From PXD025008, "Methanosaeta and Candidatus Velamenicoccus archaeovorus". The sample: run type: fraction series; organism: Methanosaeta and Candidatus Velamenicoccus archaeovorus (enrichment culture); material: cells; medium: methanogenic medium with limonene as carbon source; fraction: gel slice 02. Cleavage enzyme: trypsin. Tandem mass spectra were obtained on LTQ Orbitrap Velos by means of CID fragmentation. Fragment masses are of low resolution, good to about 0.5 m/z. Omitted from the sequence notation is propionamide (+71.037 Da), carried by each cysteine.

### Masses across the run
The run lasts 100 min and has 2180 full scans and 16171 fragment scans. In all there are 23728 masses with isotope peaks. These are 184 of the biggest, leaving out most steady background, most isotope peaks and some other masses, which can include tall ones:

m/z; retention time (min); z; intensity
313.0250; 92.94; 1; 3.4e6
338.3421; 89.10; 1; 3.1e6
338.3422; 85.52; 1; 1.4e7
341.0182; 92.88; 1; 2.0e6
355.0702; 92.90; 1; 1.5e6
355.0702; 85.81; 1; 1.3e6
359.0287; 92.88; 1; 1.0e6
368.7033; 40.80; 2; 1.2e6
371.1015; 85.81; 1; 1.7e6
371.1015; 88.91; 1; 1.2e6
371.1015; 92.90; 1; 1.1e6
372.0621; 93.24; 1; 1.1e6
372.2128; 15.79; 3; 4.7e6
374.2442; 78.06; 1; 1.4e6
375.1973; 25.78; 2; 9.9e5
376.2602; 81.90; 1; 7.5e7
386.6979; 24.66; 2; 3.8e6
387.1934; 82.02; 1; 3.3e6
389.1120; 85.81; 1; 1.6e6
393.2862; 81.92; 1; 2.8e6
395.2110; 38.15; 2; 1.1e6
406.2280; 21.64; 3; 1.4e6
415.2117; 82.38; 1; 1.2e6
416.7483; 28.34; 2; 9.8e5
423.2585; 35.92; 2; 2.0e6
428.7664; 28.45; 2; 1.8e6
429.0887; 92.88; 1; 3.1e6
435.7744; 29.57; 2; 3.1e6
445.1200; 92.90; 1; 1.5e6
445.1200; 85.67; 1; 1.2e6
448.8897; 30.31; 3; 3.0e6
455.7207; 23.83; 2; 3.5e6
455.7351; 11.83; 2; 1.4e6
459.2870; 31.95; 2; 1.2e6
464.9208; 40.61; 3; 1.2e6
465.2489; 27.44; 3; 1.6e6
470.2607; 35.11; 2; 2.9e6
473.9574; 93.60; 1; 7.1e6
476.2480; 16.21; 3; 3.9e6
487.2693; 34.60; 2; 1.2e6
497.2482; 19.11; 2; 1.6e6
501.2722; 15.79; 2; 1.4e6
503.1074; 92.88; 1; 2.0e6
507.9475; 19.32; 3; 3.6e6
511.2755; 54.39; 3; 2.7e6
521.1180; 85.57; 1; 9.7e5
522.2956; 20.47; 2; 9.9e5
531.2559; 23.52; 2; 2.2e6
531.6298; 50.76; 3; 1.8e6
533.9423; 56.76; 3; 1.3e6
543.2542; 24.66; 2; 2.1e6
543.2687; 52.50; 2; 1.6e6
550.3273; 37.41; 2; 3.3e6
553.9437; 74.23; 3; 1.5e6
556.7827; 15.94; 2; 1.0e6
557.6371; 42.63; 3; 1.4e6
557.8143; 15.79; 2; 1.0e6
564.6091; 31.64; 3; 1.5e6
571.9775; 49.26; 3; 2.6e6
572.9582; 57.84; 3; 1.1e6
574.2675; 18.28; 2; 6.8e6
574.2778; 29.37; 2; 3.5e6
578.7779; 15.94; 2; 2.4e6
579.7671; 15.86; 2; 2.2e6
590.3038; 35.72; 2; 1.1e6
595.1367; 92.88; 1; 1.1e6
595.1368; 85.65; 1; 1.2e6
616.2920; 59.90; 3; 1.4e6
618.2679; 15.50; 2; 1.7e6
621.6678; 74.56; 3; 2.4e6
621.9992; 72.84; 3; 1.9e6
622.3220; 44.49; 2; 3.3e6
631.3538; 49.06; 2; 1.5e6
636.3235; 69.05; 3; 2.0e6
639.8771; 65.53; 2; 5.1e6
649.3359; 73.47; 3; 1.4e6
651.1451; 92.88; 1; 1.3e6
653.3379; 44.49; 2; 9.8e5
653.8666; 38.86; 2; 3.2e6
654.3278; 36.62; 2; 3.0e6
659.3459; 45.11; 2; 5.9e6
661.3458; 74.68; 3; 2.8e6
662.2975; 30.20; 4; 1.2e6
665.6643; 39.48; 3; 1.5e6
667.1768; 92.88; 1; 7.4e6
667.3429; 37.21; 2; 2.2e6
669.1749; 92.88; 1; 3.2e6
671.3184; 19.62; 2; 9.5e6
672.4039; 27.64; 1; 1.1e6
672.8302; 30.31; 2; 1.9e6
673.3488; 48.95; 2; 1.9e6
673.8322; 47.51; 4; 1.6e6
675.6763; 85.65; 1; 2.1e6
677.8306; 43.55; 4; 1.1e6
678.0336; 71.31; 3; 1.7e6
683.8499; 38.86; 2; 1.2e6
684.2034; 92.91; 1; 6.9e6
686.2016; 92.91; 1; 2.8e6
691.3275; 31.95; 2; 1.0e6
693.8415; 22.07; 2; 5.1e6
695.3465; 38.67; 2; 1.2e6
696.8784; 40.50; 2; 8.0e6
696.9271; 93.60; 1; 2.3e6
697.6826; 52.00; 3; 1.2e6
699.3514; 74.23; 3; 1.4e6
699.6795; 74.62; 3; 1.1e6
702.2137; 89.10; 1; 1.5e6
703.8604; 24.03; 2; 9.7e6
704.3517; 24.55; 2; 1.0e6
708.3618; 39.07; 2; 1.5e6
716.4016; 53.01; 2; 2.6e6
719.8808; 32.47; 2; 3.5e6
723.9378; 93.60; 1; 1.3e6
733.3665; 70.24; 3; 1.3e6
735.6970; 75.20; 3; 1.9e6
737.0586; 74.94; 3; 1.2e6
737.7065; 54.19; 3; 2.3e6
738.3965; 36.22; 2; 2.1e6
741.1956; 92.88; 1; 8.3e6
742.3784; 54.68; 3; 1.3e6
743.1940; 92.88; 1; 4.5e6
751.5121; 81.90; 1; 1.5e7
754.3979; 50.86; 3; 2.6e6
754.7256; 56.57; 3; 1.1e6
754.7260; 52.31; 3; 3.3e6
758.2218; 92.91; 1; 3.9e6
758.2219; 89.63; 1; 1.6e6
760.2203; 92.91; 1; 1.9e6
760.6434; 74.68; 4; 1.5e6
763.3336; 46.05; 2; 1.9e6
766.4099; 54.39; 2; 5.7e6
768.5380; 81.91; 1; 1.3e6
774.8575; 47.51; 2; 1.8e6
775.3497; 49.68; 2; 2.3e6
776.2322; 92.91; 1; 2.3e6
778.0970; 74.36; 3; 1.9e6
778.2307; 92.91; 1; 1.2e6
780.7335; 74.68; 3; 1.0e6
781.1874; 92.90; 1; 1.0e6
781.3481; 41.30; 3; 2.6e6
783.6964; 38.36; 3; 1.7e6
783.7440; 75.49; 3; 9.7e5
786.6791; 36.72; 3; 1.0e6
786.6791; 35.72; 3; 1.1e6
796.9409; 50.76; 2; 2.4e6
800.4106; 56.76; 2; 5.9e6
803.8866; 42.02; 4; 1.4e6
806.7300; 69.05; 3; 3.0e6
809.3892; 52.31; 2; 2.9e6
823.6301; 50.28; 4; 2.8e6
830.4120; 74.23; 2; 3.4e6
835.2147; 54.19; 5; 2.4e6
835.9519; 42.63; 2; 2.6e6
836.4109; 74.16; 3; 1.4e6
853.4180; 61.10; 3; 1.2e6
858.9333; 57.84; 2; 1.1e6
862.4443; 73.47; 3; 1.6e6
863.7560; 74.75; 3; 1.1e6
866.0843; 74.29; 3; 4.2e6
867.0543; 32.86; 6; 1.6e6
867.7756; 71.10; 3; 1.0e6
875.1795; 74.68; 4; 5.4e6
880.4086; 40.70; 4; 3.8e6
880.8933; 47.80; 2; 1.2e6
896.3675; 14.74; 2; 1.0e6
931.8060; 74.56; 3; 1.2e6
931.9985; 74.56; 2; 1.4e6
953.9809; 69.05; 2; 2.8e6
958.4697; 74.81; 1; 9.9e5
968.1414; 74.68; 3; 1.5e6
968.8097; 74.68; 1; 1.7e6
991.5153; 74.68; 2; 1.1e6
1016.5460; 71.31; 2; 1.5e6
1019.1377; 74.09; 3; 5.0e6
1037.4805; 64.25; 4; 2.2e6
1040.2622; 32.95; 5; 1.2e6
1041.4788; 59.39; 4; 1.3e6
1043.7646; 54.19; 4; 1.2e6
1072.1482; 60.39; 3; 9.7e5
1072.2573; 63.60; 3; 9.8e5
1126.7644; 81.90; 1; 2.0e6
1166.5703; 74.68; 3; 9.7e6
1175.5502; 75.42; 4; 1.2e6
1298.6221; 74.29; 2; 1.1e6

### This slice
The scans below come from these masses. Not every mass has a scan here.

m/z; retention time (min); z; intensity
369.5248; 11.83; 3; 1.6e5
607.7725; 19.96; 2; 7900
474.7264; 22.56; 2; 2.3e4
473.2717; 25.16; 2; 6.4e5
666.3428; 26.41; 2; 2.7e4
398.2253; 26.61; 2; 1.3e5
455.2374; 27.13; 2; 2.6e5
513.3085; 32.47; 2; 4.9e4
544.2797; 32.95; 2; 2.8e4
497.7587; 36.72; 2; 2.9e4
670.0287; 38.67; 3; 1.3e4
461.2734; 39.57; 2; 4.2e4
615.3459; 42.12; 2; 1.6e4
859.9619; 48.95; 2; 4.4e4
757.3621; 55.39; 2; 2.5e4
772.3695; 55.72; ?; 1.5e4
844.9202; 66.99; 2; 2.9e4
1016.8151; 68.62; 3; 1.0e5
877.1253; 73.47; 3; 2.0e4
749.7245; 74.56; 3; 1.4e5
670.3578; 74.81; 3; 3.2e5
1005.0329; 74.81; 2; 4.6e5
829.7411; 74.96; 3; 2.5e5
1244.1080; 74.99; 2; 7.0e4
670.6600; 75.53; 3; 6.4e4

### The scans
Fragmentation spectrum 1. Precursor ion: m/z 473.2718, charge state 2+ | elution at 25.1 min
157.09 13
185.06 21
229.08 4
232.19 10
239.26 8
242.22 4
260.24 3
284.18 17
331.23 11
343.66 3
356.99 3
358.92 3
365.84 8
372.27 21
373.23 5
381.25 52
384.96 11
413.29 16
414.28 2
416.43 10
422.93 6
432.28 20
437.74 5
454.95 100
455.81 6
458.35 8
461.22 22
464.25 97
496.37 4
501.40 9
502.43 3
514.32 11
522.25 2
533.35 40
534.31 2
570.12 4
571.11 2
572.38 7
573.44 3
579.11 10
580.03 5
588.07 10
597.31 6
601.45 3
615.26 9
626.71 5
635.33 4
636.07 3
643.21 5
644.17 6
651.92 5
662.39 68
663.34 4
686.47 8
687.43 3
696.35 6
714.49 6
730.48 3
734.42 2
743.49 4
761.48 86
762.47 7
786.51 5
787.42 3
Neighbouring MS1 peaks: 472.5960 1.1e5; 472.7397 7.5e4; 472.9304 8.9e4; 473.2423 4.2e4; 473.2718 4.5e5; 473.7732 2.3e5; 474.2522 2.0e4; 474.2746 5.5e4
Assignment: ALVETTVGR
Estimated probability: 0.99
Marked peaks: y1-H2O or a2 = 157.09, b2 = 185.06, y2 = 232.19, b3 = 284.18, y3 = 331.23, y7-H2O^2 = 372.27, y7^2 = 381.25, b4 = 413.29, y4 = 432.28, precursor-H2O^2 = 464.25, b5-H2O = 496.37, b5 = 514.32, y5 = 533.35, y5 isotope = 534.31, b6-H2O = 597.31, b6 = 615.26, y6 = 662.39, y6 isotope = 663.34, a7 = 686.47, b7-H2O = 696.35, b7 = 714.49, y7 = 761.48, y7 isotope = 762.47

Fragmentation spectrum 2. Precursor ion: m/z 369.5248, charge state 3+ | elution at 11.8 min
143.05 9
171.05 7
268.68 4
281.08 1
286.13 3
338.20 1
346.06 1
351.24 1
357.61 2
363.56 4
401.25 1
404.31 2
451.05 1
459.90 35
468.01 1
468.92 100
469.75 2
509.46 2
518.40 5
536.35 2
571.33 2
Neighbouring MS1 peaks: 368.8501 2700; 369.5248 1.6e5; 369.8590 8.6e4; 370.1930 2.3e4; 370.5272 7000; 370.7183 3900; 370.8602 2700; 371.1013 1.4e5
Assignment: AVERDPTYR
Estimated probability: 0.99
Marked peaks: a2 = 143.05, b2 = 171.05, y4^2 = 268.68, b5^2 = 286.13, precursor-H2O^3 = 363.56, y7-H2O^2 = 459.90, y7^2 = 468.92, y8-H2O^2 = 509.46

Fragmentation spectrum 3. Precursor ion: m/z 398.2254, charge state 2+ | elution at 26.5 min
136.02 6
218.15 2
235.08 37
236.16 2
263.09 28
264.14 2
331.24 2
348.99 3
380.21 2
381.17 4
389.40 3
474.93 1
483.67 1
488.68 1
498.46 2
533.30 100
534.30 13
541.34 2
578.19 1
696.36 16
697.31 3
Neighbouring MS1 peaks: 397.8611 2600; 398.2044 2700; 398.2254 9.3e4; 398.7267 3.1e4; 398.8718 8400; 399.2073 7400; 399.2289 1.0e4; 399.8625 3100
Assignment: VYMALAK
Estimated probability: 0.98
Marked peaks: imm. Y = 136.02, y2 = 218.15, a2 = 235.08, b2 = 263.09, y3 = 331.24, y6^2 = 348.99, precursor-H2O^2 = 389.40, y5 = 533.30, y5 isotope = 534.30, y6 = 696.36, y6 isotope = 697.31

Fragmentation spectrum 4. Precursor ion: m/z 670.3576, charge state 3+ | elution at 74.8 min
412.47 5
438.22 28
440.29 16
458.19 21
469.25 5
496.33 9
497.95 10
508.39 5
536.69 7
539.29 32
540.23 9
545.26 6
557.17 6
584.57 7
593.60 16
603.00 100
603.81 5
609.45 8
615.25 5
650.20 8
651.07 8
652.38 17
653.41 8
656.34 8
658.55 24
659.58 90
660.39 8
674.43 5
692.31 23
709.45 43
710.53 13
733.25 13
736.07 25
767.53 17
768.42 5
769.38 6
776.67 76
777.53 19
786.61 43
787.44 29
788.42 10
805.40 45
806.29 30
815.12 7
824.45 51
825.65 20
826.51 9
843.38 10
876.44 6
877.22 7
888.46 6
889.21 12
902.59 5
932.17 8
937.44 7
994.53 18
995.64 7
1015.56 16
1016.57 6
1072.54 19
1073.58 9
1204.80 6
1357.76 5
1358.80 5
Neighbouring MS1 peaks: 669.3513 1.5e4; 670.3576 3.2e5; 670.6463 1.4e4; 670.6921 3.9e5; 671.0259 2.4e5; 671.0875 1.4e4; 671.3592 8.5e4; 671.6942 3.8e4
Assignment: AGETVSFLPIGIDGITGFSK
Estimated probability: 0.99
Marked peaks: y4 = 438.22, b5-H2O = 440.29, b5 = 458.19, y9^2 = 469.25, y10^2 = 497.95, b10^2 = 508.39, y5 = 539.29, y5 isotope = 540.23, b6 = 545.26, b12^2 = 593.60, y12^2 = 603.00, y6 = 652.38, y6 isotope = 653.41, y13^2 = 659.58, b7 = 692.31, y7 = 709.45, y7 isotope = 710.53, y14^2 = 733.25, b15^2 = 736.07, y15-H2O^2 = 767.53, y15^2 = 776.67, b16^2 = 786.61, b8 = 805.40, b8 isotope = 806.29, b17^2 = 815.12, y8 = 824.45, y8 isotope = 825.65, y17^2 = 876.44, b18^2 = 888.46, b9 = 902.59, b19^2 or y18-H2O^2 = 932.17, y9 = 937.44, y10 = 994.53, y10 isotope = 995.64, b10 = 1015.56, b10 isotope = 1016.57, b11 = 1072.54, b11 isotope = 1073.58, y12 = 1204.80, b14 = 1357.76, b14 isotope = 1358.80

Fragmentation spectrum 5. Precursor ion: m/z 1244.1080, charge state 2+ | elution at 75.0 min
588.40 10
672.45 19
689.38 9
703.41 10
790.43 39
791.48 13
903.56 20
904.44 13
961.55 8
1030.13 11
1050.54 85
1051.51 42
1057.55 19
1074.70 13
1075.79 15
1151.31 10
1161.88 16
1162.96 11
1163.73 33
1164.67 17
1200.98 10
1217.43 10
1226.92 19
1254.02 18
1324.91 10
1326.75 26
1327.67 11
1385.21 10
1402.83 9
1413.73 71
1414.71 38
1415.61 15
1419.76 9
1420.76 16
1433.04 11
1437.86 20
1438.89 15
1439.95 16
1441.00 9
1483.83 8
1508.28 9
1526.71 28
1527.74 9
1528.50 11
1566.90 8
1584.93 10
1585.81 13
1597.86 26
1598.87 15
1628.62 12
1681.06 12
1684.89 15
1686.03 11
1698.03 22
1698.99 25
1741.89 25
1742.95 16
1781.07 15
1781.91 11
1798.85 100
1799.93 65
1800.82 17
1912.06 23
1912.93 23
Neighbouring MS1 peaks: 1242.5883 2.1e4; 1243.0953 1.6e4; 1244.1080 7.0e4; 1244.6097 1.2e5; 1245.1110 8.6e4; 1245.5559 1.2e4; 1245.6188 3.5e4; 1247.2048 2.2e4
Assignment: AGAVNYIGGSALSYIFLSDDYYK
Estimated probability: 0.99
Marked peaks: y4 = 588.40, b7-NH3 = 672.45, b7 = 689.38, y5 = 703.41, y6 = 790.43, y6 isotope = 791.48, y7 = 903.56, y7 isotope = 904.44, b11 = 961.55, y8 = 1050.54, y8 isotope = 1051.51, b12-NH3 = 1057.55, b12 = 1074.70, y9 = 1163.73, y9 isotope = 1164.67, y10 = 1326.75, y10 isotope = 1327.67, y11 = 1413.73, y11 isotope = 1414.71, b15-H2O = 1419.76, b15-NH3 = 1420.76, b15 = 1437.86, b15 isotope = 1438.89, y12 = 1526.71, y12 isotope = 1527.74, b16-H2O = 1566.90, b16 = 1584.93, y13 = 1597.86, y13 isotope = 1598.87, y14 = 1684.89, y14 isotope = 1686.03, b17 = 1698.03, b17 isotope = 1698.99, y15 = 1741.89, y15 isotope = 1742.95, y16 = 1798.85, y16 isotope = 1799.93, y17 = 1912.06, y17 isotope = 1912.93

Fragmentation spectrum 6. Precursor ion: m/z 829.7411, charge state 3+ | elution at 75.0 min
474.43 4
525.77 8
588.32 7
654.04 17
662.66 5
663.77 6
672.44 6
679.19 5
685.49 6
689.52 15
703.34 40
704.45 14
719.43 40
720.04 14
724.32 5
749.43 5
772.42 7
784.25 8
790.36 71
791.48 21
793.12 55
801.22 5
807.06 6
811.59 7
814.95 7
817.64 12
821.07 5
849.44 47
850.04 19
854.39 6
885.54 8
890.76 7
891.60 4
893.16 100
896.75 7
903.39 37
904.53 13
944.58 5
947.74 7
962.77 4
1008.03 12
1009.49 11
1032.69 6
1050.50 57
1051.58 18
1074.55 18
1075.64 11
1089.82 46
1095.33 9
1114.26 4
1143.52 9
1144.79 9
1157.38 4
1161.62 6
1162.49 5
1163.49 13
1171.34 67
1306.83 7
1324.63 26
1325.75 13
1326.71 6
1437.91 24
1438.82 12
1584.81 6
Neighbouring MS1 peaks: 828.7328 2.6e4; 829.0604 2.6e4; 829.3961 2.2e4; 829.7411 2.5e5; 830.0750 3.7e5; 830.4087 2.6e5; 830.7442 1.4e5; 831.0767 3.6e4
The same neutral mass as scan 5, at another charge and at about the same time. The peaks in common include that scan's b12, b16, y4, y5, y6, y7, y8 and y9.
Assignment: AGAVNYIGGSALSYIFLSDDYYK
Estimated probability: 0.99
Marked peaks: y8^2 = 525.77, y4 = 588.32, b14-H2O^2 = 654.04, y10^2 = 663.77, b7-NH3 = 672.44, b7 = 689.52, y5 = 703.34, y5 isotope = 704.45, b15^2 = 719.43, y6-H2O = 772.42, y6 = 790.36, y6 isotope = 791.48, b16^2 = 793.12, b17^2 = 849.44, b18^2 = 893.16, y7 = 903.39, y7 isotope = 904.53, b20^2 = 1008.03, y8 = 1050.50, y8 isotope = 1051.58, b12 = 1074.55, b12 isotope = 1075.64, b21^2 = 1089.82, y19^2 = 1095.33, b13-H2O = 1143.52, y20^2 = 1144.79, b13 = 1161.62, b13 isotope = 1162.49, y9 = 1163.49, b22^2 = 1171.34, b14 = 1324.63, b14 isotope = 1325.75, b16 = 1584.81

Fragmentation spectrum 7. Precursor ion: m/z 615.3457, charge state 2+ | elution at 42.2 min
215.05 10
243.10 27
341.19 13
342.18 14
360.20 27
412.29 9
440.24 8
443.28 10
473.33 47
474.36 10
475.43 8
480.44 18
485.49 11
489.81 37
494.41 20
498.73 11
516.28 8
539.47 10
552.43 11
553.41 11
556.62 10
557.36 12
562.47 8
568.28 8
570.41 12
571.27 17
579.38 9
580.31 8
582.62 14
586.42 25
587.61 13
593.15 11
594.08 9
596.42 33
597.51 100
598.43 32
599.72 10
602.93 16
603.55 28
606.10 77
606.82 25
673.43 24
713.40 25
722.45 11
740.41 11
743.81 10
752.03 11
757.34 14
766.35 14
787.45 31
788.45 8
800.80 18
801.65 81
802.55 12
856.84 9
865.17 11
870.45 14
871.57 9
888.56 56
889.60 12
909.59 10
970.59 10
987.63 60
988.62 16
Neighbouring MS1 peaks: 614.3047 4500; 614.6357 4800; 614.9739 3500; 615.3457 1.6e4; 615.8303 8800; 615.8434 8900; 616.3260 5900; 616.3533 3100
Assignment: IEVTNSILNAR
Estimated probability: 0.99
Marked peaks: b2 = 243.10, b3 or y3-H2O = 342.18, y3 = 360.20, b4 = 443.28, y4 = 473.33, y4 isotope = 474.36, y9^2 = 494.41, b5 = 557.36, y5 = 586.42, precursor-H2O^2 = 606.10, y6 = 673.43, b7-NH3 = 740.41, b7 = 757.34, y7 = 787.45, y7 isotope = 788.45, b8 = 870.45, b8 isotope = 871.57, y8 = 888.56, y8 isotope = 889.60, y9-NH3 = 970.59, y9 = 987.63, y9 isotope = 988.62

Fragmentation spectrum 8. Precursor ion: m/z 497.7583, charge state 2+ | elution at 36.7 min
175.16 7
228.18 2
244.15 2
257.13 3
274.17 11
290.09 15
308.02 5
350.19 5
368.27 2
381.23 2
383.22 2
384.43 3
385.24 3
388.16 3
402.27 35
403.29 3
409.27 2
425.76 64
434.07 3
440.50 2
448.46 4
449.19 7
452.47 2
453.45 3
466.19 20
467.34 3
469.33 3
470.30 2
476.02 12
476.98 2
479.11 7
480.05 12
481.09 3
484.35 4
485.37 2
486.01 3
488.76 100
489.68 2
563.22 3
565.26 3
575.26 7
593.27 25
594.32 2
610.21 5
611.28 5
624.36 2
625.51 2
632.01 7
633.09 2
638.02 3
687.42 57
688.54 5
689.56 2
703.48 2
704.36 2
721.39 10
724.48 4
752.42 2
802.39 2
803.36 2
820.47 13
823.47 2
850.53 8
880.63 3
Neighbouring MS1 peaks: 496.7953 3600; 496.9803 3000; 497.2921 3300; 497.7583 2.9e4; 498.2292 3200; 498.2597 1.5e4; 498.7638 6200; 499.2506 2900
Assignment: GSYWVQVR
Estimated probability: 0.99
Marked peaks: y1 = 175.16, y2-NH3 = 257.13, y2 = 274.17, b3-H2O = 290.09, y3 = 402.27, y3 isotope = 403.29, y6^2 = 425.76, a4 = 466.19, y7^2 = 469.33, y4-NH3 = 484.35, y4-NH3 isotope = 485.37, precursor-H2O^2 = 488.76, a5 = 565.26, b5-H2O = 575.26, b5 = 593.27, b5 isotope = 594.32, y5 = 687.42, y5 isotope = 688.54, b6 = 721.39, b7-H2O = 802.39, b7 = 820.47, y6 = 850.53

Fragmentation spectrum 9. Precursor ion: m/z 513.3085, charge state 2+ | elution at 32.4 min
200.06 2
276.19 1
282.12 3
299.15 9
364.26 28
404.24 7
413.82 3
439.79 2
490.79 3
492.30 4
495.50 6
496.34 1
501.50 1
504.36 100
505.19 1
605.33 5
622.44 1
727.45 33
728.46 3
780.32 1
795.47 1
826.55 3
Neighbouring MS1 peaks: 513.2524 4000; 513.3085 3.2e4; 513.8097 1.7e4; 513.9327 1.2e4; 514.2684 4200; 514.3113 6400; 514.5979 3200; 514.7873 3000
Assignment: QAVPLIQTR
Estimated probability: 0.99
Marked peaks: b2 = 200.06, y2 = 276.19, b3-NH3 = 282.12, b3 = 299.15, y6^2 = 364.26, y3 = 404.24, y7^2 = 413.82, b5-NH3 = 492.30, precursor-H2O^2 = 504.36, b6-NH3 = 605.33, b6 = 622.44, y6 = 727.45, y6 isotope = 728.46, y7 = 826.55

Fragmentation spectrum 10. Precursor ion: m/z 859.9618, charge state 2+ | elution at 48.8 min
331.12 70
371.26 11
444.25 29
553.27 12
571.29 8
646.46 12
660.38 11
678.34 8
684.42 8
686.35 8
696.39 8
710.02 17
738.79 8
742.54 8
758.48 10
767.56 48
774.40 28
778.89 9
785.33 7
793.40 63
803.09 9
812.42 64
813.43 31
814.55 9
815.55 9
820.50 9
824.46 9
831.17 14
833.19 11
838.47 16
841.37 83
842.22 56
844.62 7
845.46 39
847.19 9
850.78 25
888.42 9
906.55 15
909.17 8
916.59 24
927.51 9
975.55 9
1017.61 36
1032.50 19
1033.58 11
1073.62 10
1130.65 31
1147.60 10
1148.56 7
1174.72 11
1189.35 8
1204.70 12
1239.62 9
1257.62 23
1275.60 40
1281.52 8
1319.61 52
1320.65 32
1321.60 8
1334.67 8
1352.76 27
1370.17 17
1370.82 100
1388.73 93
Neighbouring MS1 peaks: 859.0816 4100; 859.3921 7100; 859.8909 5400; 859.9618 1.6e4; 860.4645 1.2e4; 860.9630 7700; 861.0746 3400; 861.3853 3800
Assignment: SETASILTAAQTTIPSK
Estimated probability: 0.99
Marked peaks: y3 = 331.12, b4-H2O = 371.26, y4 = 444.25, b6-H2O = 571.29, y6 = 646.46, b7-H2O = 684.42, y7 = 774.40, b8-H2O = 785.33, y8 = 845.46, precursor-H2O^2 = 850.78, y9 = 916.59, b10-H2O = 927.51, y10 = 1017.61, b11 = 1073.62, y11 = 1130.65, b12 = 1174.72, b13-H2O = 1257.62, b13 = 1275.60, b14 = 1388.73

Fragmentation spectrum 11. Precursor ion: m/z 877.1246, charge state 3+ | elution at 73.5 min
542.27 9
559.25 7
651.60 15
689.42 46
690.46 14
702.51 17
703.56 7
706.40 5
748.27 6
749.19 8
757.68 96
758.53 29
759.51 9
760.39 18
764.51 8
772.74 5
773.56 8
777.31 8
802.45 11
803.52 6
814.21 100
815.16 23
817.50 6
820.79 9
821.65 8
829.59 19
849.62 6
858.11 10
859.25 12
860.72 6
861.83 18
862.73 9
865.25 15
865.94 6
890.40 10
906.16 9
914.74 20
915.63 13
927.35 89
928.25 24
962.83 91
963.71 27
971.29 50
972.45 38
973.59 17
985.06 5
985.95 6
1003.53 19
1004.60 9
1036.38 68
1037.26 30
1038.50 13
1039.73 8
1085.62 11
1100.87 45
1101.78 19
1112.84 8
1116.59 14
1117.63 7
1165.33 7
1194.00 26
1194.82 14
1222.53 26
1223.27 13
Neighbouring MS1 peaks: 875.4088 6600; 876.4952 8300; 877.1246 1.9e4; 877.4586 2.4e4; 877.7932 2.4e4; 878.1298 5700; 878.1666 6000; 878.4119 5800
Assignment: WGGEEFAIILPDTNRIDGLAVTNK
Estimated probability: 0.99
Marked peaks: b5 = 559.25, y12^2 = 651.60, y7 = 702.51, y7 isotope = 703.56, y14^2 = 757.68, b7 = 777.31, y15^2 = 814.21, y8 = 817.50, b8 = 890.40, y17^2 = 927.35, y18^2 = 962.83, b9 = 1003.53, b9 isotope = 1004.60, y19^2 = 1036.38, y20^2 = 1100.87, b10 = 1116.59, b10 isotope = 1117.63, y21^2 = 1165.33, y22^2 = 1194.00, y23^2 = 1222.53

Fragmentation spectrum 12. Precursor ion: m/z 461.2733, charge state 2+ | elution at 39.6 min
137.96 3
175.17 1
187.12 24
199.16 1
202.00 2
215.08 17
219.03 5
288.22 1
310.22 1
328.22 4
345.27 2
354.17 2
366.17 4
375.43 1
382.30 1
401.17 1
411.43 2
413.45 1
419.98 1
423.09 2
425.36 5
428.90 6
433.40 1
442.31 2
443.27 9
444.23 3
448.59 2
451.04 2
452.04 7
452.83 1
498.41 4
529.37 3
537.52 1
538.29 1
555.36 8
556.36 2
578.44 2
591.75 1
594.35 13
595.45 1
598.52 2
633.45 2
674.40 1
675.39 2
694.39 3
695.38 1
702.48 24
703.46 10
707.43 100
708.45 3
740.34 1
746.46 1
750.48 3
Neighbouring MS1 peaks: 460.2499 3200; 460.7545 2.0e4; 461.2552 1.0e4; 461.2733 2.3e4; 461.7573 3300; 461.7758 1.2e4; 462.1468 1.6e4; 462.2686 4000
Assignment: TILGNIYK
Estimated probability: 0.95
Marked peaks: a2 = 187.12, b2 = 215.08, b3 = 328.22, y5 = 594.35, y5 isotope = 595.45, y6 = 707.43, y6 isotope = 708.45

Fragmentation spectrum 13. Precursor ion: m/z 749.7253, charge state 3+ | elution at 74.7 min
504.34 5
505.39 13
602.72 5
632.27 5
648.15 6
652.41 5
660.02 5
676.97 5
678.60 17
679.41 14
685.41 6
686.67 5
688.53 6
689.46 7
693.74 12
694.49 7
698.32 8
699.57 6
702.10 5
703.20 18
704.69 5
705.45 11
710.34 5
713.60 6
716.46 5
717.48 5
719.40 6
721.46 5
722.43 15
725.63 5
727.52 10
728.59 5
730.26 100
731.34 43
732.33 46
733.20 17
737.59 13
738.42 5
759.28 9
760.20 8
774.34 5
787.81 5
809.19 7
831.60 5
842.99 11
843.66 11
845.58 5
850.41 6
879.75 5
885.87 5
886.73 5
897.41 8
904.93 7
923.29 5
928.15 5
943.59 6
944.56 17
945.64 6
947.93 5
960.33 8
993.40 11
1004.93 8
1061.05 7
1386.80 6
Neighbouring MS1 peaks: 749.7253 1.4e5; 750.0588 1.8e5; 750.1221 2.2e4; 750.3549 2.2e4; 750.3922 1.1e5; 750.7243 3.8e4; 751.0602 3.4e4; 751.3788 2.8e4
Assignment: IMVTSALEVMDLTLPETANAK
Estimated probability: 0.85
Marked peaks: y5 = 504.34, b13-H2O^2 or y13-NH3^2 = 693.74, b7-H2O = 698.32, y13^2 = 702.10, b13^2 = 703.20, b7 = 716.46, y7 = 730.26, y7 isotope = 731.34, b14^2 = 759.28, y8 = 843.66, b8 = 845.58, y9 or b9 = 944.56, y19-H2O^2 or y19-NH3^2 = 993.40

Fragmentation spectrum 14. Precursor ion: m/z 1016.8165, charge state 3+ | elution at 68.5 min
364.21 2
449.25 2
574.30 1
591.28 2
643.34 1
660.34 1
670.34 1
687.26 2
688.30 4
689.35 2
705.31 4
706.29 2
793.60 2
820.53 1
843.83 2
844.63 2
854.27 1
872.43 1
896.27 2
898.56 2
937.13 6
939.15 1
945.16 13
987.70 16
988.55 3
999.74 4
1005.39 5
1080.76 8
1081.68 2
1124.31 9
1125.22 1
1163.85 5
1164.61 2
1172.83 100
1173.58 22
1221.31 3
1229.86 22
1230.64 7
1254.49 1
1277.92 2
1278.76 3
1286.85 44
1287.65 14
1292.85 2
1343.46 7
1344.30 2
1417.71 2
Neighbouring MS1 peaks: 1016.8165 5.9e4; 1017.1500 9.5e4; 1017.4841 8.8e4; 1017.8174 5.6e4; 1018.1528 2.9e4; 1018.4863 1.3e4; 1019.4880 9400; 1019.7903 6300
Assignment: TDFINNPSWTWTTTEQDIGSHTIEVR
Estimated probability: 0.90
Marked peaks: b3 = 364.21, b6-NH3 = 688.30, b6-NH3 isotope = 689.35, b6 = 705.31, b6 isotope = 706.29, y15^2 = 843.83, y16^2 = 937.13, y24^3 = 945.16, y17^2 = 987.70, y18^2 = 1080.76, y19^2 = 1124.31, y20^2 = 1172.83, y21^2 = 1229.86, y22^2 = 1286.85, y23^2 = 1343.46

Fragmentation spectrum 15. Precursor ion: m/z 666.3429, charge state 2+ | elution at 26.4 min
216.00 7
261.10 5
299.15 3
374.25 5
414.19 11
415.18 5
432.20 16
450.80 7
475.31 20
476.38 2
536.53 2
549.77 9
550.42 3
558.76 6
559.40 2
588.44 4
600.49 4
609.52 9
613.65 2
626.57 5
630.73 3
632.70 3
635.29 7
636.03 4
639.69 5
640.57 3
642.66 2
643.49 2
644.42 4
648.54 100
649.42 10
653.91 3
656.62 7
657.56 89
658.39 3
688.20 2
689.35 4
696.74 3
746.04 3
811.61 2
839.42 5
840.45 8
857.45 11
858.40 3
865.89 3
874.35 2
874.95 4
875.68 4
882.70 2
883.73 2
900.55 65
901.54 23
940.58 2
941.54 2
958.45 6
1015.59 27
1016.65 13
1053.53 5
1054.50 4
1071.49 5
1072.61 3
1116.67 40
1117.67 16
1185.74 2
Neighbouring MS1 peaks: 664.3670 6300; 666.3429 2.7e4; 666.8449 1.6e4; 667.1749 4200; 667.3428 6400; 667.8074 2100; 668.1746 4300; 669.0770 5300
Assignment: NTTDPNTLTINK
Estimated probability: 0.99
Marked peaks: b2 = 216.00, y2 = 261.10, b3-H2O = 299.15, y3 = 374.25, b4-H2O = 414.19, b4 = 432.20, y8^2 = 450.80, y4 = 475.31, y4 isotope = 476.38, y10-H2O^2 = 549.77, y5 = 588.44, y11^2 = 609.52, precursor-H2O^2 = 657.56, y6 = 689.35, b8-H2O = 839.42, b8-NH3 = 840.45, b8 = 857.45, b8 isotope = 858.40, y8 = 900.55, y8 isotope = 901.54, b9-NH3 = 941.54, b9 = 958.45, y9 = 1015.59, y9 isotope = 1016.65, b10-H2O = 1053.53, b10 = 1071.49, b10 isotope = 1072.61, y10 = 1116.67, y10 isotope = 1117.67, b11 = 1185.74

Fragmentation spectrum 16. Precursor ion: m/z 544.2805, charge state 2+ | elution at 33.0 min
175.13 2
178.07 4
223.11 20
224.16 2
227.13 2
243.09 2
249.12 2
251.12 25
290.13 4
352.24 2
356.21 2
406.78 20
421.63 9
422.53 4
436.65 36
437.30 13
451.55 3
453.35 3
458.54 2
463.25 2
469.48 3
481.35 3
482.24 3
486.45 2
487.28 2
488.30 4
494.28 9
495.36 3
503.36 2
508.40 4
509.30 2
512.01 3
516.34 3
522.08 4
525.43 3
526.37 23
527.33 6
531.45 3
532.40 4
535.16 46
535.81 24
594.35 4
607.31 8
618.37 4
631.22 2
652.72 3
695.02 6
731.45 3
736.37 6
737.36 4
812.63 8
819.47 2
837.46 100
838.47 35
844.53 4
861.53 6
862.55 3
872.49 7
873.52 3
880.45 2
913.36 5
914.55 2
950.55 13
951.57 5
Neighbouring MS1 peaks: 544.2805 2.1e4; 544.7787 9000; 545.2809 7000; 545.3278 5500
Assignment: HITELGFDR
Estimated probability: 0.99
Marked peaks: y1 = 175.13, a2 = 223.11, b2 = 251.12, y2 = 290.13, b3 = 352.24, y3 = 437.30, b4-H2O = 463.25, b4 = 481.35, y4 = 494.28, y4 isotope = 495.36, precursor-H2O^2 = 535.16, b5 = 594.35, y5 = 607.31, y6 = 736.37, y6 isotope = 737.36, y7 = 837.46, y7 isotope = 838.47, b8 = 913.36, b8 isotope = 914.55, y8 = 950.55, y8 isotope = 951.57

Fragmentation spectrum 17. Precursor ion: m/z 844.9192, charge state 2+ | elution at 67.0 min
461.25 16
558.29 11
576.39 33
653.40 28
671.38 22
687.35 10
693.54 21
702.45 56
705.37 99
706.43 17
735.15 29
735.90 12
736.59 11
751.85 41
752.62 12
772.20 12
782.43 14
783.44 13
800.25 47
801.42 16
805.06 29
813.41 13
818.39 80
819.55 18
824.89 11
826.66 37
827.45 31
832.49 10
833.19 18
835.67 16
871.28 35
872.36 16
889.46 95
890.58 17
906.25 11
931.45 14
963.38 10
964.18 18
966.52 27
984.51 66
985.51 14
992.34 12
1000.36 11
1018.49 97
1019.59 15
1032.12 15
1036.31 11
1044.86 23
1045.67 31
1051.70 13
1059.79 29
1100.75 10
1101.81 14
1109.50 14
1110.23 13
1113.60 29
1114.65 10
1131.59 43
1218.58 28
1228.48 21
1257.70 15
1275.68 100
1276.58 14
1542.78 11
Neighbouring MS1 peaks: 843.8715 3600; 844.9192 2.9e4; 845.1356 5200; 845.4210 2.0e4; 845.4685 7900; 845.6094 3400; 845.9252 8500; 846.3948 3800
Assignment: ADVQGSLEAIEDSLNK
Estimated probability: 0.99
Marked peaks: y4 = 461.25, b6 = 558.29, y5 = 576.39, b7-H2O = 653.40, b7 = 671.38, y6-H2O = 687.35, y13^2 = 702.45, y6 = 705.37, y6 isotope = 706.43, y14^2 = 751.85, b8-H2O = 782.43, b8 = 800.25, y7 = 818.39, y7 isotope = 819.55, b9 = 871.28, b9 isotope = 872.36, y8 = 889.46, y8 isotope = 890.58, b10-H2O = 966.52, b10 = 984.51, b10 isotope = 985.51, y9 = 1018.49, y9 isotope = 1019.59, b11 or y10-H2O = 1113.60, y10 = 1131.59, y11 = 1218.58, b12 = 1228.48, y12 = 1275.68, y12 isotope = 1276.58, b15 = 1542.78

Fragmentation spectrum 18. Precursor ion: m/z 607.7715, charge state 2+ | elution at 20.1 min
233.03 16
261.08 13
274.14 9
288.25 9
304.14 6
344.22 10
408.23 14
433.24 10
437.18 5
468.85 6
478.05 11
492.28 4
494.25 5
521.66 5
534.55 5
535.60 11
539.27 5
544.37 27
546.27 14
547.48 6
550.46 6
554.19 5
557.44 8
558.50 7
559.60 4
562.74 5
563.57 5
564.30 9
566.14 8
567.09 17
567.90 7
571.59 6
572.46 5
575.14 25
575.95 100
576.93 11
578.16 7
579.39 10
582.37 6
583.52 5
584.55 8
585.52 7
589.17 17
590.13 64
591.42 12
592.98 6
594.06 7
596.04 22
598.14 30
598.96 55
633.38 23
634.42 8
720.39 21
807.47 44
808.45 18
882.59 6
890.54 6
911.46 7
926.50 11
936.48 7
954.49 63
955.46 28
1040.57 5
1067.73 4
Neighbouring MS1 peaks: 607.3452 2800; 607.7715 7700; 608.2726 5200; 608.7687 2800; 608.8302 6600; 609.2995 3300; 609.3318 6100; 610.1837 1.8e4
Assignment: M[Oxidation]IM[Oxidation]SSSLEER
Estimated probability: 0.99
Marked peaks: b2 = 261.08, y2 = 304.14, b3 = 408.23, y3 = 433.24, y8^2 = 478.05, y4 = 546.27, b5-H2O = 564.30, b5 = 582.37, precursor-H2O^2 = 598.96, y5 = 633.38, y5 isotope = 634.42, y6 = 720.39, y7 = 807.47, y7 isotope = 808.45, b8 = 911.46, y8-H2O = 936.48, y8 = 954.49, y8 isotope = 955.46, b9 = 1040.57

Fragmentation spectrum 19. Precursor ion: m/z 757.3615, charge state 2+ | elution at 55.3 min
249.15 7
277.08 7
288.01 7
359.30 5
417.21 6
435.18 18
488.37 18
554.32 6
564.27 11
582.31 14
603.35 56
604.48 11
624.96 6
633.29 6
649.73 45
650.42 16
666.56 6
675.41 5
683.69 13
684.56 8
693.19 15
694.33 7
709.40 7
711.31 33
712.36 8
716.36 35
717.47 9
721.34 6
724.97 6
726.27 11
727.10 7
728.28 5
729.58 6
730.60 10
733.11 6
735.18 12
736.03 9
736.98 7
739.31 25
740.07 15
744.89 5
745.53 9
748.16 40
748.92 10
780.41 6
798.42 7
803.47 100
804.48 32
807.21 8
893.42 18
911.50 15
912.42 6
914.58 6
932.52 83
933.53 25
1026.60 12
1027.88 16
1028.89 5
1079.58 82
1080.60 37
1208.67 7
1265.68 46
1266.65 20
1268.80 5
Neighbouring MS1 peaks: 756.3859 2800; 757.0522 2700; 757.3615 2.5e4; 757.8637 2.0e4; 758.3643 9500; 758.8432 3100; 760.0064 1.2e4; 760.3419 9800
Assignment: FTGEFESIDEIAR
Estimated probability: 0.99
Marked peaks: b2 = 249.15, y3 = 359.30, b4-H2O = 417.21, b4 = 435.18, y4 = 488.37, a5 = 554.32, b5-H2O = 564.27, b5 = 582.31, y5 = 603.35, y5 isotope = 604.48, y11^2 = 633.29, b6 = 711.31, b6 isotope = 712.36, y6 = 716.36, y6 isotope = 717.47, precursor-H2O^2 = 748.16, b7-H2O = 780.41, b7 = 798.42, y7 = 803.47, y7 isotope = 804.48, b8-H2O = 893.42, b8 = 911.50, b8 isotope = 912.42, y8-H2O = 914.58, y8 = 932.52, y8 isotope = 933.53, b9 = 1026.60, y9 = 1079.58, y9 isotope = 1080.60, y10 = 1208.67, y11 = 1265.68, y11 isotope = 1266.65, b11 = 1268.80

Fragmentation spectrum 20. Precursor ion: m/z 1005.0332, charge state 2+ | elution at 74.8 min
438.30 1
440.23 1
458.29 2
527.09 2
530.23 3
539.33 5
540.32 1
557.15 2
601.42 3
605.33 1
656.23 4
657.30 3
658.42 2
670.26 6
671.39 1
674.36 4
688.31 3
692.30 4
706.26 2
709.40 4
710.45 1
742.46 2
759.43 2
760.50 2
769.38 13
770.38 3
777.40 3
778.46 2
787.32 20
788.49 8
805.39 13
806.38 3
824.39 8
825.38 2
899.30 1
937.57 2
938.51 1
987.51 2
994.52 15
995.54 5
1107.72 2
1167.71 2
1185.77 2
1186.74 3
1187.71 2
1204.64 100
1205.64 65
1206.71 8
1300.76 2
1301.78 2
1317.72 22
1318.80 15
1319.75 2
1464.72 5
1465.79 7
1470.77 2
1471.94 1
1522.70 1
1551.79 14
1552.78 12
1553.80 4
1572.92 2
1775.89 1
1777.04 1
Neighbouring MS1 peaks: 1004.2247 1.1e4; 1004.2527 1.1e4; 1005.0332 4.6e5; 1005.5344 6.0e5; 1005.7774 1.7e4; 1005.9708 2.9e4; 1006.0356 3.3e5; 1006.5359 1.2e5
The same neutral mass as scan 4, in a different charge state and at about the same time. Recurring here: scan 4's b8, y5, y7, y8, y10 and y12.
Assignment: AGETVSFLPIGIDGITGFSK
Estimated probability: 0.99
Marked peaks: b5-H2O = 440.23, y5 = 539.33, y5 isotope = 540.32, b7-H2O = 674.36, y7 = 709.40, y7 isotope = 710.45, a8 = 777.40, b8-H2O = 787.32, b8-H2O isotope = 788.49, b8 = 805.39, y8 = 824.39, y8 isotope = 825.38, y10 = 994.52, y10 isotope = 995.54, b12 = 1185.77, y12-H2O = 1186.74, y12 = 1204.64, y12 isotope = 1205.64, y13 = 1317.72, y13 isotope = 1318.80, y14 = 1464.72, b15 = 1470.77, b15 isotope = 1471.94, y15 = 1551.79, y15 isotope = 1552.78, b18 = 1775.89, b18 isotope = 1777.04

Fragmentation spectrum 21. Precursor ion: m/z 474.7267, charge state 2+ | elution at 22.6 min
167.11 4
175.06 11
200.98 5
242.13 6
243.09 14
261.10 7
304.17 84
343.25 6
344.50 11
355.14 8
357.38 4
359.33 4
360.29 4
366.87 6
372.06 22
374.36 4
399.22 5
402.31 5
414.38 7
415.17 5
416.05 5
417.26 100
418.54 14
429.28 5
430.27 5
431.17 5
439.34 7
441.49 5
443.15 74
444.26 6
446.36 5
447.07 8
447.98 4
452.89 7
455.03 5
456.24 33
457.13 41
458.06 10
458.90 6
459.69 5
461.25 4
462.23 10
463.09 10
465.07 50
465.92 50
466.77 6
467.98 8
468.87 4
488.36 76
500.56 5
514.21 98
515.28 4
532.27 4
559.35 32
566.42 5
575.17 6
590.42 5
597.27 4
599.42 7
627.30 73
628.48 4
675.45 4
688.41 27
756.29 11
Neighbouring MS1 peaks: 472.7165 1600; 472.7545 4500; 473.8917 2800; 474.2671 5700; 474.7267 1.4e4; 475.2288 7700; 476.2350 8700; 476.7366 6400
Assignment: EMEAAIER
Estimated probability: 0.99
Marked peaks: y1 = 175.06, b2-H2O = 243.09, b2 = 261.10, y2 = 304.17, b3-H2O = 372.06, y3-H2O = 399.22, y3 = 417.26, b4-H2O = 443.15, b4-H2O isotope = 444.26, b4 = 461.25, y4 = 488.36, b5-H2O = 514.21, b5-H2O isotope = 515.28, b5 = 532.27, y5 = 559.35, b6-H2O = 627.30, b6-H2O isotope = 628.48, y6 = 688.41, b7-H2O = 756.29

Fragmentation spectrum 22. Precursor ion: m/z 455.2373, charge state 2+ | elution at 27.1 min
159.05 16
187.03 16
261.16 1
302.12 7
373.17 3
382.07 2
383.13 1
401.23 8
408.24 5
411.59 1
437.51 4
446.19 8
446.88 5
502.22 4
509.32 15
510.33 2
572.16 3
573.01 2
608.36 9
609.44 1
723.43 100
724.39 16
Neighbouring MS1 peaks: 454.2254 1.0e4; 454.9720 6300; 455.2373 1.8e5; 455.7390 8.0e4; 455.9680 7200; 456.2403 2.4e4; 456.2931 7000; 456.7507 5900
Assignment: SVDVTFNK
Estimated probability: 0.99
Marked peaks: a2 = 159.05, b2 = 187.03, y2 = 261.16, b3 = 302.12, a4 = 373.17, b4 = 401.23, y3 = 408.24, precursor-H2O^2 = 446.19, b5 = 502.22, y4 = 509.32, y4 isotope = 510.33, y5 = 608.36, y5 isotope = 609.44, y6 = 723.43, y6 isotope = 724.39

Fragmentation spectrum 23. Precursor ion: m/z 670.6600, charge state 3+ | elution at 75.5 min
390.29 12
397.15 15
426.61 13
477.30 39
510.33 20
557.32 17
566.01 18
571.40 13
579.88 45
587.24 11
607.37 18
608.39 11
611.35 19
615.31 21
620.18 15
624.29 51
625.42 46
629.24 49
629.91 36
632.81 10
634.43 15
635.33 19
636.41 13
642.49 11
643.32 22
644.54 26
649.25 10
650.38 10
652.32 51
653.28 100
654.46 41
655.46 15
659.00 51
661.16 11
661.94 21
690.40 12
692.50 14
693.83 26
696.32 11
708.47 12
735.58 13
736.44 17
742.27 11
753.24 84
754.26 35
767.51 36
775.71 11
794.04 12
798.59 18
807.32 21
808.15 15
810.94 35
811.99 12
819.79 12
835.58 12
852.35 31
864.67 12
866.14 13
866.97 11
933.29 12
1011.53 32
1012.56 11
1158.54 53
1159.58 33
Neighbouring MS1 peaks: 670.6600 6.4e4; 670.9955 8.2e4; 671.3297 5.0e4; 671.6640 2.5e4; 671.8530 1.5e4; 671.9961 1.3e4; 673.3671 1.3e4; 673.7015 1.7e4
Assignment: DPAIISEIDGFVEFSENK
Estimated probability: 0.99
Marked peaks: y3 = 390.29, b4 = 397.15, y4 = 477.30, b5 = 510.33, b11^2 = 579.88, y5 = 624.29, b12^2 = 629.24, b13^2 = 693.83, y6 = 753.24, y6 isotope = 754.26, b14^2 = 767.51, y14^2 = 807.32, b15^2 = 810.94, y7 = 852.35, b10 = 1011.53, b10 isotope = 1012.56, b11 = 1158.54, b11 isotope = 1159.58

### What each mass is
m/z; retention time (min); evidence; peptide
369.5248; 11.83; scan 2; AVERDPTYR
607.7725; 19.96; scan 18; M[Oxidation]IM[Oxidation]SSSLEER
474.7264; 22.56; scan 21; EMEAAIER
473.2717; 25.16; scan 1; ALVETTVGR
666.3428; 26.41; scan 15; NTTDPNTLTINK
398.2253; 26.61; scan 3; VYMALAK
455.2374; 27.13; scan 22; SVDVTFNK
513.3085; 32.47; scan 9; QAVPLIQTR
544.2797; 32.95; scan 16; HITELGFDR
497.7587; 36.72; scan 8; GSYWVQVR
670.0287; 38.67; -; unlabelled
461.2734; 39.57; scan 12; TILGNIYK
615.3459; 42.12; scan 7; IEVTNSILNAR
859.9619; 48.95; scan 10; SETASILTAAQTTIPSK
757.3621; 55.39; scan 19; FTGEFESIDEIAR
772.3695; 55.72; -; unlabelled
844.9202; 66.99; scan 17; ADVQGSLEAIEDSLNK
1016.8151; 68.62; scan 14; TDFINNPSWTWTTTEQDIGSHTIEVR
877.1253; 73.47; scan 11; WGGEEFAIILPDTNRIDGLAVTNK
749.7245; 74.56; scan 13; IMVTSALEVMDLTLPETANAK
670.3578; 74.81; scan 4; AGETVSFLPIGIDGITGFSK
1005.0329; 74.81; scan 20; AGETVSFLPIGIDGITGFSK
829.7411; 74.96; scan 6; AGAVNYIGGSALSYIFLSDDYYK
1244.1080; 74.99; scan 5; AGAVNYIGGSALSYIFLSDDYYK
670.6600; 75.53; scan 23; DPAIISEIDGFVEFSENK